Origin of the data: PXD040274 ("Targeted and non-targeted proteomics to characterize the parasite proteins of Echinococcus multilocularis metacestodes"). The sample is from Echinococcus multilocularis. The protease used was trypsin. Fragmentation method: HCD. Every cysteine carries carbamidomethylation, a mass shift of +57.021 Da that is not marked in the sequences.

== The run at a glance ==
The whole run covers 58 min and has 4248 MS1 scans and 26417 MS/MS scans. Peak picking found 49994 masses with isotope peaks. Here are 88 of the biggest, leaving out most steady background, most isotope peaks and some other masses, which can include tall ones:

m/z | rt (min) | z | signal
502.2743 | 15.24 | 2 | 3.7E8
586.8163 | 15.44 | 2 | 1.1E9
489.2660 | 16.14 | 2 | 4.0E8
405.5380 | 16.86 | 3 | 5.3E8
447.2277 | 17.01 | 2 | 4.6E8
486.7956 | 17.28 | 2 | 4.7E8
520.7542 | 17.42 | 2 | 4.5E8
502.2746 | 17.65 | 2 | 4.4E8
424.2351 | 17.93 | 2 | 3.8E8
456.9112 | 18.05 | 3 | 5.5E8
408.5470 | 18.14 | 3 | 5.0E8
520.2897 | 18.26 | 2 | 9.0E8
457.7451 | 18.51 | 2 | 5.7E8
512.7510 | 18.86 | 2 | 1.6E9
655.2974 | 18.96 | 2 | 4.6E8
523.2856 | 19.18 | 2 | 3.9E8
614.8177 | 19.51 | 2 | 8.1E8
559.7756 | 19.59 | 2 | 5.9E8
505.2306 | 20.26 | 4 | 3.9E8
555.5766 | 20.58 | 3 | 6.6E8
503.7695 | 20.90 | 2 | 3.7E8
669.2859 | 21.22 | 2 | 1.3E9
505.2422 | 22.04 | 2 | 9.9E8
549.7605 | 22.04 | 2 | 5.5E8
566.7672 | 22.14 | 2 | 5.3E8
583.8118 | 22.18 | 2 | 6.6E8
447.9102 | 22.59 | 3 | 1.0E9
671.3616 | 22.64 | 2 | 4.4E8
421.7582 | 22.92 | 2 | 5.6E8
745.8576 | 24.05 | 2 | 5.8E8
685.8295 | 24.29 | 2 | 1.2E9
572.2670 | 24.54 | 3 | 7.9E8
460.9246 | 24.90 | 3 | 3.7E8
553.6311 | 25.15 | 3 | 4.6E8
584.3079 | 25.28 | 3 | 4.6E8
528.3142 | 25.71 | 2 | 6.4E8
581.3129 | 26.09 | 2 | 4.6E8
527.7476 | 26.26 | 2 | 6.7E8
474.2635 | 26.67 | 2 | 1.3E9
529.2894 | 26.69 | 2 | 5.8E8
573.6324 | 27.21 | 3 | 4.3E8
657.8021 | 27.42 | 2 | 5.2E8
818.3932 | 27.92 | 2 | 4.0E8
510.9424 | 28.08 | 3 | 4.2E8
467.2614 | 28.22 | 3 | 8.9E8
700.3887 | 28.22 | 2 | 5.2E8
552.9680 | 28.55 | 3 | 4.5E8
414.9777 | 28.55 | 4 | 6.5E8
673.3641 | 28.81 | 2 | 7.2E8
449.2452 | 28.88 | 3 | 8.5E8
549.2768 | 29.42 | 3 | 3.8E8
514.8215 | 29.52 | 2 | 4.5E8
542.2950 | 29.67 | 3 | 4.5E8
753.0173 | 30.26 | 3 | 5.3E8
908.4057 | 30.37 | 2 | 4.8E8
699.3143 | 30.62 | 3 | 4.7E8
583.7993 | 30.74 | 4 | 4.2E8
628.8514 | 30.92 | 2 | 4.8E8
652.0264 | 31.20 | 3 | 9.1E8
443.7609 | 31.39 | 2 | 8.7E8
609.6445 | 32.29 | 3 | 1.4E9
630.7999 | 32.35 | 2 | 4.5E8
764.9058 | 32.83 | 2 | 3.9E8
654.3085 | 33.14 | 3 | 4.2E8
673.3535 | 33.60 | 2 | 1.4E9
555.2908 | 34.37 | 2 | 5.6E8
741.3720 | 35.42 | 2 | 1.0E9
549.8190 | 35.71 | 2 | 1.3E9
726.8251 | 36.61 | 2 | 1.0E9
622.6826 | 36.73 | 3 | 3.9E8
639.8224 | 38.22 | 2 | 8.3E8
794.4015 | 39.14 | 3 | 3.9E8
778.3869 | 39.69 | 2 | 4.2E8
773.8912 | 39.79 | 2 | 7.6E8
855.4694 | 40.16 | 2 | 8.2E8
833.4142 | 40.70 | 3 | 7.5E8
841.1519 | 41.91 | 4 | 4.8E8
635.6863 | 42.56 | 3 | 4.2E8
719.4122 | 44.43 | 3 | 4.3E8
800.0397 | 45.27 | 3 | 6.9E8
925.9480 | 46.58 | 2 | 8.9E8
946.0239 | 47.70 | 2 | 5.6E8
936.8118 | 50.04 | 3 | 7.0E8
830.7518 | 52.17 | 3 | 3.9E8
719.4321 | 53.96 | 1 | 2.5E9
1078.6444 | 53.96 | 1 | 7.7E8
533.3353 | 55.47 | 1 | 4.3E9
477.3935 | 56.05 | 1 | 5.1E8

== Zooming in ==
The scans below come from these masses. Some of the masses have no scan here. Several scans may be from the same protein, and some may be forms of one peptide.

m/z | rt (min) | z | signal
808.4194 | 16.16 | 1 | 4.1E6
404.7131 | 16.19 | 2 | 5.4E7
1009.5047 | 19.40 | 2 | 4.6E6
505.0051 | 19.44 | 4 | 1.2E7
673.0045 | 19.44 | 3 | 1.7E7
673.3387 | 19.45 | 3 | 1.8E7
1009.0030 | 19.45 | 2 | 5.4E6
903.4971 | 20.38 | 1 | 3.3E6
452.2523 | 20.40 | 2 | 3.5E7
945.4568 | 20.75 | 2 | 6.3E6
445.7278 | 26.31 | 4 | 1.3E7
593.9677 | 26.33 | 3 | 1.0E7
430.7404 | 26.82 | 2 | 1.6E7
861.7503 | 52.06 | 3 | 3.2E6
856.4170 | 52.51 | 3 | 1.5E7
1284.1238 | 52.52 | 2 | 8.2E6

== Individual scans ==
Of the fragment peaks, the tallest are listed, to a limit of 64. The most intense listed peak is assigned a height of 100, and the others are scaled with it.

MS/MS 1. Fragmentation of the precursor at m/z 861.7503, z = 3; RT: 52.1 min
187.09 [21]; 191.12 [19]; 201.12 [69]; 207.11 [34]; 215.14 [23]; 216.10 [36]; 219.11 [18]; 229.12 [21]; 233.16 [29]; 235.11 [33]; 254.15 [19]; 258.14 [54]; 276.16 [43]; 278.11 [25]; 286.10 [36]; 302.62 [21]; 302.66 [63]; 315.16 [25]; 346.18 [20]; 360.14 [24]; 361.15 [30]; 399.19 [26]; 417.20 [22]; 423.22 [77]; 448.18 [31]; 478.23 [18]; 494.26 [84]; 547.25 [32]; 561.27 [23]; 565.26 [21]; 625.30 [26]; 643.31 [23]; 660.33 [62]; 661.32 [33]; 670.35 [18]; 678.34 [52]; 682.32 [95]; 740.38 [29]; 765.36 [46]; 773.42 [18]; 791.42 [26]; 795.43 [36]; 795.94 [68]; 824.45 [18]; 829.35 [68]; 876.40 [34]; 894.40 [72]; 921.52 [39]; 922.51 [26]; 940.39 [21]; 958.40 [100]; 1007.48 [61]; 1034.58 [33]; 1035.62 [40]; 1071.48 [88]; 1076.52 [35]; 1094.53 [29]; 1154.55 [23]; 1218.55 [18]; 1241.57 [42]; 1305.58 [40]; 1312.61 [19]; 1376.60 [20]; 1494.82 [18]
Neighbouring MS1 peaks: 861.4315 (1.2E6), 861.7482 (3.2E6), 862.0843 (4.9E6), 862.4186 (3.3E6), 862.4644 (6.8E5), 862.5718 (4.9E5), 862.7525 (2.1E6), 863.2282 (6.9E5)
Interpretation: LSYNTVLTDSLASFLEM(ox)GMAFEK [near certain]
Protein: Thyroid hormone receptor interactor 10 (EmuJ_000125900, A0A087VYS2)
Peak assignments: 191.12 [int. AF-CO], 201.12 [b2], 207.11 [int. SF-CO], 215.14 [int. LT], 216.10 [int. NT], 219.11 [int. AF], 235.11 [int. SF], 258.14 [y2-H2O], 276.16 [y2], 278.11 [int. YN], 315.16 [int. NTV], 346.18 [b3-H2O], 417.20 [int. LTDS], 423.22 [y3], 478.23 [b4], 494.26 [y4], 561.27 [b5-H2O], 625.30 [y5], 660.33 [b6-H2O], 661.32 [b6-NH3], 678.34 [b6], 682.32 [y6], 765.36 [y7-CH4SO], 773.42 [b7-H2O], 791.42 [b7], 829.35 [y7], 894.40 [y8-CH4SO], 940.39 [y8-H2O], 958.40 [y8], 1007.48 [y9-CH4SO], 1071.48 [y9], 1076.52 [b10-H2O], 1094.53 [b10], 1154.55 [y10-CH4SO], 1218.55 [y10], 1305.58 [y11]

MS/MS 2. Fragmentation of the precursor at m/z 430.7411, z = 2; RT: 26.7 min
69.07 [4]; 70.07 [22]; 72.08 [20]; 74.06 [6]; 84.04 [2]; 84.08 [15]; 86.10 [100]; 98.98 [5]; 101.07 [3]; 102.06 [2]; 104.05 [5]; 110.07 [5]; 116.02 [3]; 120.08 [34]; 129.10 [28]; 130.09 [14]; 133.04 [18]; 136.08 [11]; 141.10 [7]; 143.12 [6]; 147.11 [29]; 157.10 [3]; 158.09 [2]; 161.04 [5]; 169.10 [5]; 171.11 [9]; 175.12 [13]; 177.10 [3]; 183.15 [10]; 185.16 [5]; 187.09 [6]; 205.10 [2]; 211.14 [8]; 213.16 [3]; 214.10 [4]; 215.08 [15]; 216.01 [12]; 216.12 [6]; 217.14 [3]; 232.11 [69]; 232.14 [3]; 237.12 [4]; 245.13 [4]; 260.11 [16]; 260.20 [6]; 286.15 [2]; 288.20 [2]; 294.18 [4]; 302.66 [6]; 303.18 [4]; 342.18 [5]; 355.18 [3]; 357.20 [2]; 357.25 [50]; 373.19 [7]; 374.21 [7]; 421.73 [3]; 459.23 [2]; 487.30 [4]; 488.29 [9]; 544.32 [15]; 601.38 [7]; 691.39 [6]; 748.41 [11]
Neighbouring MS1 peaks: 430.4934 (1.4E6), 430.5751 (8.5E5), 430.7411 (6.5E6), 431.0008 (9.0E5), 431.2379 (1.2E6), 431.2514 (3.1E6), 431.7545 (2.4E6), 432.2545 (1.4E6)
Interpretation: CVIMPLK [near certain]
Protein: Thyroid hormone receptor interactor 10 (EmuJ_000125900, A0A087VYS2)
Peak assignments: 70.07 [immonium P], 72.08 [immonium V], 84.08 [immonium K-NH3], 86.10 [immonium L/I], 104.05 [immonium M], 129.10 [y1-H2O], 130.09 [y1-NH3], 133.04 [a1], 147.11 [y1], 183.15 [int. PL-CO], 185.16 [int. VI-CO], 211.14 [int. PL], 213.16 [int. VI], 217.14 [int. IM-CO], 232.11 [a2], 245.13 [int. IM], 260.11 [b2], 260.20 [y2], 342.18 [int. IMP], 355.18 [b3-H2O], 357.25 [y3], 373.19 [b3], 421.73 [prec-H2O²⁺], 488.29 [y4], 601.38 [y5]

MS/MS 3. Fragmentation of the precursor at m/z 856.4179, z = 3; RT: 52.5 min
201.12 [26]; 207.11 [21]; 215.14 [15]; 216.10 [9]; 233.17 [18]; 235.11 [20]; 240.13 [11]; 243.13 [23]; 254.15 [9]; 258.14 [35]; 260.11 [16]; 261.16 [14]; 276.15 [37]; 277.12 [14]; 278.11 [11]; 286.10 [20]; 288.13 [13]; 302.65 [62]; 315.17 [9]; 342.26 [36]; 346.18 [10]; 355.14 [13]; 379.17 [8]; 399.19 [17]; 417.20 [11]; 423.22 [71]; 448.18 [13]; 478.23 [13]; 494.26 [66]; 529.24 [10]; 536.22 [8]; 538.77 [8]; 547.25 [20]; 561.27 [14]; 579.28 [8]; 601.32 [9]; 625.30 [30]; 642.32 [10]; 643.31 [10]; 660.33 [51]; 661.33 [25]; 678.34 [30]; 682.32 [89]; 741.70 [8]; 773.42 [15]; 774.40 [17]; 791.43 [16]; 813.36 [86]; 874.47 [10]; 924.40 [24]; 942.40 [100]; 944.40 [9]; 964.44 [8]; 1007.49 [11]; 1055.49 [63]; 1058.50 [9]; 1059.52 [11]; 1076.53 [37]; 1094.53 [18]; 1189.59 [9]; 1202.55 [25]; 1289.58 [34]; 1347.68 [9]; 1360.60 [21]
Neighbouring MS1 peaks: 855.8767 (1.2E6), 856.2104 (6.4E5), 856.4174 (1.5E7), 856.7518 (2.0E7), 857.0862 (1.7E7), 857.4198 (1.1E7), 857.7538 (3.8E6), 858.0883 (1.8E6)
Relative to scan 1, this peptide measures about 16.00 Da lighter. Recurring here: that scan's b6, b7, b10, y2, y3, y4, y5 and y6. Moved by the same mass: scan 1's y7 to 813.36, y8 to 942.40, y9 to 1055.49, y10 to 1202.55, y11 to 1289.58.
Interpretation: LSYNTVLTDSLASFLEMGMAFEK [near certain]
Protein: Thyroid hormone receptor interactor 10 (EmuJ_000125900, A0A087VYS2)
Peak assignments: 201.12 [b2], 207.11 [int. SF-CO], 215.14 [int. LT], 216.10 [int. NT], 233.17 [int. FL-CO], 235.11 [int. SF], 243.13 [int. LE], 258.14 [y2-H2O], 260.11 [int. GMA], 261.16 [int. FL], 276.15 [y2], 277.12 [int. FE], 278.11 [int. YN], 315.17 [int. NTV], 346.18 [b3-H2O], 417.20 [int. LTDS], 423.22 [y3], 478.23 [b4], 494.26 [y4], 561.27 [b5-H2O], 579.28 [b5], 625.30 [y5], 660.33 [b6-H2O], 661.33 [b6-NH3], 678.34 [b6], 682.32 [y6], 773.42 [b7-H2O], 774.40 [b7-NH3], 791.43 [b7], 813.36 [y7], 874.47 [b8-H2O], 924.40 [y8-H2O], 942.40 [y8], 1007.49 [b9], 1055.49 [y9], 1076.53 [b10-H2O], 1094.53 [b10], 1202.55 [y10], 1289.58 [y11], 1347.68 [b13-H2O]

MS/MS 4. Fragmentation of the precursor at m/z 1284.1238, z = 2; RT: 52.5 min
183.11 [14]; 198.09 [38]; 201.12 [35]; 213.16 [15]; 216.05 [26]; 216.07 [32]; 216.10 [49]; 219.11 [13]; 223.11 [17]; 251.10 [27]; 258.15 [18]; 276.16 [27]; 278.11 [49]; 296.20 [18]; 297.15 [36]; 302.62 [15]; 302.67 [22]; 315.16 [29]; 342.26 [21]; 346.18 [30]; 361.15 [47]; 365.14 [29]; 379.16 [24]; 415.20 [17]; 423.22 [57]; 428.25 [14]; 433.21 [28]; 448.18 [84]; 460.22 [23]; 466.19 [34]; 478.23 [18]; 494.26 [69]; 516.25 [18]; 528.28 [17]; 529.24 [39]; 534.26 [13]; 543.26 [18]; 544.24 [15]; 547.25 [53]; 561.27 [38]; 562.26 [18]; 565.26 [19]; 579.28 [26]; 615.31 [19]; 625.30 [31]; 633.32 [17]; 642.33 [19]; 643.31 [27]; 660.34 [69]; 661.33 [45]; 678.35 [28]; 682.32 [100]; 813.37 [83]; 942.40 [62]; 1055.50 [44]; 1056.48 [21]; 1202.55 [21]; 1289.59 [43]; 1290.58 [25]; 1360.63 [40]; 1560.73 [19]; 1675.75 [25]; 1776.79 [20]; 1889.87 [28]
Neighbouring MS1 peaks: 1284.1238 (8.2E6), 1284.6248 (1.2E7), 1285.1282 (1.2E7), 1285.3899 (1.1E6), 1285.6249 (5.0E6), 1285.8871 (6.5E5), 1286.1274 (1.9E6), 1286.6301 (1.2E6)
Same neutral mass as scan 3, at another charge and at about the same time. The peaks in common include that scan's y4, y5, y6, y7, y8, y9, y10 and y11.
Interpretation: LSYNTVLTDSLASFLEMGMAFEK [near certain]
Protein: Thyroid hormone receptor interactor 10 (EmuJ_000125900, A0A087VYS2)
Peak assignments: 183.11 [b2-H2O], 198.09 [int. NT-H2O], 201.12 [b2], 213.16 [int. VL], 216.10 [int. NT], 219.11 [int. AF], 223.11 [int. SY-CO], 251.10 [int. SY], 258.15 [y2-H2O], 276.16 [y2], 278.11 [int. YN], 297.15 [int. NTV-H2O], 315.16 [int. NTV], 346.18 [b3-H2O], 361.15 [int. YNT-H2O], 365.14 [int. SYN], 379.16 [int. YNT], 423.22 [y3], 428.25 [int. NTVL], 460.22 [b4-H2O], 466.19 [int. SYNT], 478.23 [b4], 494.26 [y4], 561.27 [b5-H2O], 562.26 [b5-NH3], 579.28 [b5], 625.30 [y5], 660.34 [b6-H2O], 661.33 [b6-NH3], 678.35 [b6], 682.32 [y6], 813.37 [y7], 942.40 [y8], 1055.50 [y9], 1202.55 [y10], 1289.59 [y11], 1360.63 [y12], 1560.73 [y14], 1675.75 [y15], 1776.79 [y16], 1889.87 [y17]

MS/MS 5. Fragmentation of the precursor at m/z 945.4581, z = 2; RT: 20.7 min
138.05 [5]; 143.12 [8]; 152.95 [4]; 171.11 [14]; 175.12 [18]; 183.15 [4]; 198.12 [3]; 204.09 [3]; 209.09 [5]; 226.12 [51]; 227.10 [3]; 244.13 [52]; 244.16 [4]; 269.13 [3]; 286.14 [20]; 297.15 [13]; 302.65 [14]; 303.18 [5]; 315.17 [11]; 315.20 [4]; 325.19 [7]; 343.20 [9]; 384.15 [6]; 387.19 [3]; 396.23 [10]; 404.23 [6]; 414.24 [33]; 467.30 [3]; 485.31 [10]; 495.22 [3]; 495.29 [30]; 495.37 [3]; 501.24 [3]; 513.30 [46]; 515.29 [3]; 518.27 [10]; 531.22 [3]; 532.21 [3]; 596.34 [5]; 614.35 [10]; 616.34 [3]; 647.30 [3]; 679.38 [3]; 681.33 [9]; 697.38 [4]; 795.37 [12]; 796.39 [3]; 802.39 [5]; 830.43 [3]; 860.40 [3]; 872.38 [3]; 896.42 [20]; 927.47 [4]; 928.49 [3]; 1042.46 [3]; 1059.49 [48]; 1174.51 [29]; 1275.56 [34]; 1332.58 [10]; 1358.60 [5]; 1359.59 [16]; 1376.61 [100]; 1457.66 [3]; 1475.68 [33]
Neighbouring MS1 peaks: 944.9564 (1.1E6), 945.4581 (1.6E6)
Interpretation: VADKVTTDYTNYNTQR selected as M+1 [near certain]
Protein: Thyroid hormone receptor interactor 10 (EmuJ_000125900, A0A087VYS2)
Peak assignments: 143.12 [a2], 171.11 [b2], 175.12 [y1], 244.13 [int. DK], 286.14 [b3], 303.18 [y2], 315.17 [int. ADK], 343.20 [int. DKV], 396.23 [b4-H2O], 404.23 [y3], 414.24 [b4], 485.31 [a5], 495.29 [b5-H2O], 501.24 [y4-NH3], 513.30 [b5], 518.27 [y4], 596.34 [b6-H2O], 614.35 [b6], 681.33 [y5], 697.38 [b7-H2O], 795.37 [y6], 802.39 [y13²⁺], 830.43 [b8], 896.42 [y7], 1042.46 [y8-NH3], 1059.49 [y8], 1174.51 [y9], 1275.56 [y10], 1358.60 [y11-H2O], 1359.59 [y11-NH3], 1376.61 [y11], 1457.66 [y12-H2O], 1475.68 [y12]

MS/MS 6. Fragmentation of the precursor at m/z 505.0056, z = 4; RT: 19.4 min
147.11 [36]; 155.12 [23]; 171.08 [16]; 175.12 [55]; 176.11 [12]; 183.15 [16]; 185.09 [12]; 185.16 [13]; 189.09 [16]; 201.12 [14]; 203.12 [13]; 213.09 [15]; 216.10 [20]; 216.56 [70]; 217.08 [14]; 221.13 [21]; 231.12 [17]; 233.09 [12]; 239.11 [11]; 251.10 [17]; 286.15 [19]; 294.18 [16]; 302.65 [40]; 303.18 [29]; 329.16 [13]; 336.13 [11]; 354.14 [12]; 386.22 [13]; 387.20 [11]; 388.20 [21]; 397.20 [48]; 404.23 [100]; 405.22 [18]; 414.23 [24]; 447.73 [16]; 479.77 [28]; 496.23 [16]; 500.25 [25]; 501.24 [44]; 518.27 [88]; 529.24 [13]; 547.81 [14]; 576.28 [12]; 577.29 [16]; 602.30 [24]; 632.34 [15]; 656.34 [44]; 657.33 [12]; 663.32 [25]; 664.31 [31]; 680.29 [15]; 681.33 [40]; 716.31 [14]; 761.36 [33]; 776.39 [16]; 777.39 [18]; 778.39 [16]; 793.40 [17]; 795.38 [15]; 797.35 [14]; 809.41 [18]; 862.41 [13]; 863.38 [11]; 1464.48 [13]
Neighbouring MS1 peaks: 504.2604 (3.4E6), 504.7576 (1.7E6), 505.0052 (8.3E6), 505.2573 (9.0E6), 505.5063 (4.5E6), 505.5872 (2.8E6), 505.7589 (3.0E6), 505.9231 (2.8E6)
Interpretation: KVADKVTTDYTNYNTQR [near certain]
Protein: Thyroid hormone receptor interactor 10 (EmuJ_000125900, A0A087VYS2)
Peak assignments: 175.12 [y1], 189.09 [int. TD-CO], 201.12 [int. VT], 216.10 [int. TN], 217.08 [int. TD], 286.15 [y2-NH3], 303.18 [y2], 386.22 [y3-H2O], 387.20 [y3-NH3], 397.20 [b4-NH3], 404.23 [y3], 414.23 [b4], 479.77 [b9²⁺], 500.25 [y4-H2O], 501.24 [y4-NH3], 518.27 [y4], 663.32 [y5-H2O], 664.31 [y5-NH3], 680.29 [y11-NH3²⁺], 681.33 [y5], 795.38 [y6]

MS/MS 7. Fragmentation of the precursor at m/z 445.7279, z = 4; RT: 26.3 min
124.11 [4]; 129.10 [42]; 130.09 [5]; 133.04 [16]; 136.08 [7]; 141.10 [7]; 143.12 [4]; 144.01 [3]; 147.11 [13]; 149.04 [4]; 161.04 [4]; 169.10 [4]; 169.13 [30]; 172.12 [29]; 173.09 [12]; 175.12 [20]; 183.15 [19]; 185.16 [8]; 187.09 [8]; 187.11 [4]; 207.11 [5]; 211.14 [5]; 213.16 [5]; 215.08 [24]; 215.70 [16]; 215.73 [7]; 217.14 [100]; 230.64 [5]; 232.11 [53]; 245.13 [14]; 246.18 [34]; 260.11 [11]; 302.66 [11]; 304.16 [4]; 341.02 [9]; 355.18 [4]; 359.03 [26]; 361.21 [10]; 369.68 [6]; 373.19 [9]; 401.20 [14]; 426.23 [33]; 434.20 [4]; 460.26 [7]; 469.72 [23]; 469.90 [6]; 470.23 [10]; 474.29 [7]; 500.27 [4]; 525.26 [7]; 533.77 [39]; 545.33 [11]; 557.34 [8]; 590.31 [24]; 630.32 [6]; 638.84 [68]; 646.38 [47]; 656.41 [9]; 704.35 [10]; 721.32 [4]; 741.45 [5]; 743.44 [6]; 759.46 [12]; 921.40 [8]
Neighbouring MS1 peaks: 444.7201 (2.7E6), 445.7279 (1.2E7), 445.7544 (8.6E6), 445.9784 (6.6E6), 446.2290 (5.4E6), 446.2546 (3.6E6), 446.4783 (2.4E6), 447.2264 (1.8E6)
Interpretation: CVIMPLKAEYDRER [near certain]
Protein: Thyroid hormone receptor interactor 10 (EmuJ_000125900, A0A087VYS2)
Peak assignments: 133.04 [a1], 136.08 [immonium Y], 175.12 [y1], 230.64 [y3²⁺], 232.11 [a2], 260.11 [b2], 304.16 [y2], 355.18 [b3-H2O], 369.68 [y5²⁺], 373.19 [b3], 426.23 [y10³⁺], 434.20 [y6²⁺], 460.26 [y3], 469.72 [y7²⁺], 469.90 [y11³⁺], 525.26 [y8-NH3²⁺], 533.77 [y8²⁺], 590.31 [y9²⁺], 630.32 [y10-NH3²⁺], 638.84 [y10²⁺], 704.35 [y11²⁺], 721.32 [y5-NH3], 921.40 [y7-NH3]
Apparently also in the isolation window: MLTAIDVK (2+), giving 147.11 [y1], 245.13 [b2], 246.18 [y2], 361.21 [y3], 474.29 [y4], 545.33 [y5], 646.38 [y6], 759.46 [y7]

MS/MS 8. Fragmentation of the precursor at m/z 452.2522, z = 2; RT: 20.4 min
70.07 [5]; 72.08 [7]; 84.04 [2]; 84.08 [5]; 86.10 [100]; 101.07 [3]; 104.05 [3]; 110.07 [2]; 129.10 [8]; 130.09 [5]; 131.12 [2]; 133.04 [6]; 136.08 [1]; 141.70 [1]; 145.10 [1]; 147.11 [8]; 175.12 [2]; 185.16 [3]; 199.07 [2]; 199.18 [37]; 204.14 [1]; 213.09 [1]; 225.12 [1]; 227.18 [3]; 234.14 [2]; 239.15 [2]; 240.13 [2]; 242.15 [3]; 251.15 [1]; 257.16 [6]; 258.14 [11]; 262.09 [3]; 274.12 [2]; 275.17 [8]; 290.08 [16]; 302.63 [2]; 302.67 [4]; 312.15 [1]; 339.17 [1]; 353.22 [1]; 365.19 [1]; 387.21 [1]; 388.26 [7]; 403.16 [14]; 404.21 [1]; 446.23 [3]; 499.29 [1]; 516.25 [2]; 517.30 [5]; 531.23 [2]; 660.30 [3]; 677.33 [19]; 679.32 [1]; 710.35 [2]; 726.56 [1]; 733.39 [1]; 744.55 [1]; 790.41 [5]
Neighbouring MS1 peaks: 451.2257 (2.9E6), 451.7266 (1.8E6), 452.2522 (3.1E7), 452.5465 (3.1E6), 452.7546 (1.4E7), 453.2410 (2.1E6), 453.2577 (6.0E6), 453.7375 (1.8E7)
Interpretation: LLCEIQK [near certain]
Protein: Thyroid hormone receptor interactor 10 (EmuJ_000125900, A0A087VYS2)
Peak assignments: 84.04 [immonium E-H2O], 84.08 [immonium K-NH3], 86.10 [immonium L/I], 101.07 [immonium Q], 129.10 [y1-H2O], 130.09 [y1-NH3], 133.04 [immonium C(cam)], 147.11 [y1], 199.18 [a2], 227.18 [b2], 242.15 [int. IQ], 257.16 [y2-H2O], 258.14 [y2-NH3], 262.09 [int. CE-CO], 274.12 [int. LC], 275.17 [y2], 290.08 [int. CE], 339.17 [y5²⁺], 387.21 [b3], 388.26 [y3], 403.16 [int. LCE], 516.25 [b4], 517.30 [y4], 531.23 [int. CEIQ], 660.30 [y5-NH3], 677.33 [y5], 790.41 [y6]

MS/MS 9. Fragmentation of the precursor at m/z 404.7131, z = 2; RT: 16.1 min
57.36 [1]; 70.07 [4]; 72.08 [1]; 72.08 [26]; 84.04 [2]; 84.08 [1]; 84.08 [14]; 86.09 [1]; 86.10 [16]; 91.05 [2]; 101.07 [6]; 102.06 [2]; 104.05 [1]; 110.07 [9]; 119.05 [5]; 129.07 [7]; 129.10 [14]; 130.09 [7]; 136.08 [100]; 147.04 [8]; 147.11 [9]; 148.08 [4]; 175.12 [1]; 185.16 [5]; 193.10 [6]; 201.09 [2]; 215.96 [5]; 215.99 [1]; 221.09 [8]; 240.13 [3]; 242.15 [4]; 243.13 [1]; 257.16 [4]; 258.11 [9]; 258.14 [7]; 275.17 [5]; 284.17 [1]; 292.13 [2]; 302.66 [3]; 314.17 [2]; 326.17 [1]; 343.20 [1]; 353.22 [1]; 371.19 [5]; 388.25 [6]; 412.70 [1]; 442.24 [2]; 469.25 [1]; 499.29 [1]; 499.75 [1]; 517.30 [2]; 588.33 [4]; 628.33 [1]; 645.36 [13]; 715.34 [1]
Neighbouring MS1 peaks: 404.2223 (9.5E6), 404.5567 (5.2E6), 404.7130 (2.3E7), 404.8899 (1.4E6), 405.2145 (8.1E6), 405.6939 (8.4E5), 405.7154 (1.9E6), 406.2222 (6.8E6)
Interpretation: YGAELQK [near certain]
Protein: Thyroid hormone receptor interactor 10 (EmuJ_000125900, A0A087VYS2)
Peak assignments: 84.04 [immonium E-H2O], 84.08 [immonium K-NH3], 86.10 [immonium L/I], 101.07 [immonium Q], 102.06 [immonium E], 129.07 [int. GA], 129.10 [y1-H2O], 130.09 [y1-NH3], 136.08 [immonium Y], 147.11 [y1], 193.10 [a2], 201.09 [int. AE], 221.09 [b2], 242.15 [int. LQ], 243.13 [int. EL], 257.16 [y2-H2O], 258.11 [int. GAE], 258.14 [y2-NH3], 275.17 [y2], 292.13 [b3], 314.17 [int. AEL], 371.19 [int. ELQ], 388.25 [y3], 499.29 [y4-H2O], 517.30 [y4], 588.33 [y5], 628.33 [y6-NH3], 645.36 [y6]

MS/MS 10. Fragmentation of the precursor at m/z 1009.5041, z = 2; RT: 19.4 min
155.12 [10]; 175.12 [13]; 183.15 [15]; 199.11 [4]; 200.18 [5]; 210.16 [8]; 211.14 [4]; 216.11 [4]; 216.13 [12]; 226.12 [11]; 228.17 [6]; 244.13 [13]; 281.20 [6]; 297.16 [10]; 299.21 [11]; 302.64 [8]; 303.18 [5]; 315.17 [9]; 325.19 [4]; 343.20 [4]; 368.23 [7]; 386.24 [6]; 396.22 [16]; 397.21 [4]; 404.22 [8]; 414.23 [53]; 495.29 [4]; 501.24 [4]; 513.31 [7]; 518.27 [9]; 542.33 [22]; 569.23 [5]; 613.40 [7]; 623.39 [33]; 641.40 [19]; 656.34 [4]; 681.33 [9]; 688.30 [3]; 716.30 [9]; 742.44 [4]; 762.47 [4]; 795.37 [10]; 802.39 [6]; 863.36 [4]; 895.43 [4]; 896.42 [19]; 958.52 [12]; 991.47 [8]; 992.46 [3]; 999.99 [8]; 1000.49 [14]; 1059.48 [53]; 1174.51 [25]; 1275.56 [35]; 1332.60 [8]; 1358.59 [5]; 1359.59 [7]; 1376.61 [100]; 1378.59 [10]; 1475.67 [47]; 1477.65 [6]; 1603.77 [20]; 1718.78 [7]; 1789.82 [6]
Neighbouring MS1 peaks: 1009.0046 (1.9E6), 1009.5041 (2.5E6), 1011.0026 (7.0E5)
Interpretation: KVADKVTTDYTNYNTQR selected as M+1 [near certain]
Protein: Thyroid hormone receptor interactor 10 (EmuJ_000125900, A0A087VYS2)
Peak assignments: 175.12 [y1], 200.18 [a2], 210.16 [b2-H2O], 211.14 [b2-NH3], 216.13 [int. DK-CO], 228.17 [b2], 244.13 [int. DK], 281.20 [b3-H2O], 299.21 [b3], 303.18 [y2], 315.17 [int. ADK], 343.20 [int. DKV], 386.24 [a4], 396.22 [b4-H2O], 404.22 [y3], 414.23 [b4], 501.24 [y4-NH3], 518.27 [y4], 542.33 [b5], 613.40 [a6], 623.39 [b6-H2O], 641.40 [b6], 681.33 [y5], 742.44 [b7], 795.37 [y6], 802.39 [y13²⁺], 896.42 [y7], 958.52 [b9], 999.99 [prec-H2O²⁺], 1000.49 [prec-NH3²⁺], 1059.48 [y8], 1174.51 [y9], 1275.56 [y10], 1358.59 [y11-H2O], 1359.59 [y11-NH3], 1376.61 [y11], 1475.67 [y12], 1603.77 [y13], 1789.82 [y15]

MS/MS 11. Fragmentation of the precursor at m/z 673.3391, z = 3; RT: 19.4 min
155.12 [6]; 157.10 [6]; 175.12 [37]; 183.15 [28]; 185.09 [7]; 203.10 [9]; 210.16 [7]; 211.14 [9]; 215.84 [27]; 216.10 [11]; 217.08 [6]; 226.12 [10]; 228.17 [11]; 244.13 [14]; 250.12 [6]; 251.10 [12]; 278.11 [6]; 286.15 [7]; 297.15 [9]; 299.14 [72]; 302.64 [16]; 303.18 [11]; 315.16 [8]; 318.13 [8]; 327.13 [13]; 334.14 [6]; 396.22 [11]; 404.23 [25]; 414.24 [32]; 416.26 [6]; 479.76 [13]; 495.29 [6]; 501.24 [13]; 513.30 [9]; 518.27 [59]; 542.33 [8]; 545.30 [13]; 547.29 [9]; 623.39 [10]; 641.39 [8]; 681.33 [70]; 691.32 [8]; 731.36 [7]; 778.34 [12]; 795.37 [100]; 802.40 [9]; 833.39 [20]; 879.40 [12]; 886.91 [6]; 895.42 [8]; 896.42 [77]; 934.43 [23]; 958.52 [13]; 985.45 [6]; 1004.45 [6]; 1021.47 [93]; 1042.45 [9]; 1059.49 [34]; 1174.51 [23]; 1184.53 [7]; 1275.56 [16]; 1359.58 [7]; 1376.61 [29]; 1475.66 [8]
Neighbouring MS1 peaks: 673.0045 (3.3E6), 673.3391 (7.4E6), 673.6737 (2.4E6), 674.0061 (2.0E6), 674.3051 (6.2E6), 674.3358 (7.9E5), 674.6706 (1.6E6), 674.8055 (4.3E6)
Interpretation: KVADKVTTDYTNYNTQR selected as M+1 [near certain]
Protein: Thyroid hormone receptor interactor 10 (EmuJ_000125900, A0A087VYS2)
Peak assignments: 175.12 [y1], 185.09 [int. TT-H2O], 203.10 [int. TT], 210.16 [b2-H2O], 211.14 [b2-NH3], 216.10 [int. TN], 217.08 [int. TD], 228.17 [b2], 244.13 [int. DK], 250.12 [int. NY-CO], 278.11 [int. NY], 286.15 [y2-NH3], 303.18 [y2], 315.16 [int. ADK], 318.13 [int. TTD], 396.22 [b4-H2O], 404.23 [y3], 414.24 [b4], 479.76 [b9²⁺], 501.24 [y4-NH3], 518.27 [y4], 542.33 [b5], 623.39 [b6-H2O], 641.39 [b6], 681.33 [y5], 778.34 [y6-NH3], 795.37 [y6], 802.40 [y13²⁺], 879.40 [y7-NH3], 886.91 [y15-NH3²⁺], 895.42 [y15²⁺], 896.42 [y7], 958.52 [b9], 1042.45 [y8-NH3], 1059.49 [y8], 1174.51 [y9], 1275.56 [y10], 1359.58 [y11-NH3], 1376.61 [y11], 1475.66 [y12]

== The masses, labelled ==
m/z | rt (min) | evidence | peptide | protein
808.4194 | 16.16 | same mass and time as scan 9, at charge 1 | YGAELQK | Thyroid hormone receptor interactor 10 (A0A087VYS2)
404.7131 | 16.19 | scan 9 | YGAELQK | Thyroid hormone receptor interactor 10 (A0A087VYS2)
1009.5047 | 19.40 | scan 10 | KVADKVTTDYTNYNTQR selected as M+1 | Thyroid hormone receptor interactor 10 (A0A087VYS2)
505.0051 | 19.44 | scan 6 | KVADKVTTDYTNYNTQR | Thyroid hormone receptor interactor 10 (A0A087VYS2)
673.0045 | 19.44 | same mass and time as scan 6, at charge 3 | KVADKVTTDYTNYNTQR | Thyroid hormone receptor interactor 10 (A0A087VYS2)
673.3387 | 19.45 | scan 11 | KVADKVTTDYTNYNTQR selected as M+1 | Thyroid hormone receptor interactor 10 (A0A087VYS2)
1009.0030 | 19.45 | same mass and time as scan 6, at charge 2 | KVADKVTTDYTNYNTQR | Thyroid hormone receptor interactor 10 (A0A087VYS2)
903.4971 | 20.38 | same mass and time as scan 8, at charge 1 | LLCEIQK | Thyroid hormone receptor interactor 10 (A0A087VYS2)
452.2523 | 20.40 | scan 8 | LLCEIQK | Thyroid hormone receptor interactor 10 (A0A087VYS2)
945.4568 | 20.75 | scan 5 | VADKVTTDYTNYNTQR selected as M+1 | Thyroid hormone receptor interactor 10 (A0A087VYS2)
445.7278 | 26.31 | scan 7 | CVIMPLKAEYDRER | Thyroid hormone receptor interactor 10 (A0A087VYS2)
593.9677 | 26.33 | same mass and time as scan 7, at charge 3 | CVIMPLKAEYDRER | Thyroid hormone receptor interactor 10 (A0A087VYS2)
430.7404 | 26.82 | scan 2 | CVIMPLK | Thyroid hormone receptor interactor 10 (A0A087VYS2)
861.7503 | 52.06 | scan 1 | LSYNTVLTDSLASFLEM(ox)GMAFEK | Thyroid hormone receptor interactor 10 (A0A087VYS2)
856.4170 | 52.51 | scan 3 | LSYNTVLTDSLASFLEMGMAFEK | Thyroid hormone receptor interactor 10 (A0A087VYS2)
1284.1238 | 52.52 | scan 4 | LSYNTVLTDSLASFLEMGMAFEK | Thyroid hormone receptor interactor 10 (A0A087VYS2)

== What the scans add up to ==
- Scans 1, 2, 3, 4, 5, 6, 7, 8, 9, 10 and 11: 7 peptides of Thyroid hormone receptor interactor 10 (EmuJ_000125900, A0A087VYS2). These scans cover residues 34-40 and 70-130 of its 539 residues.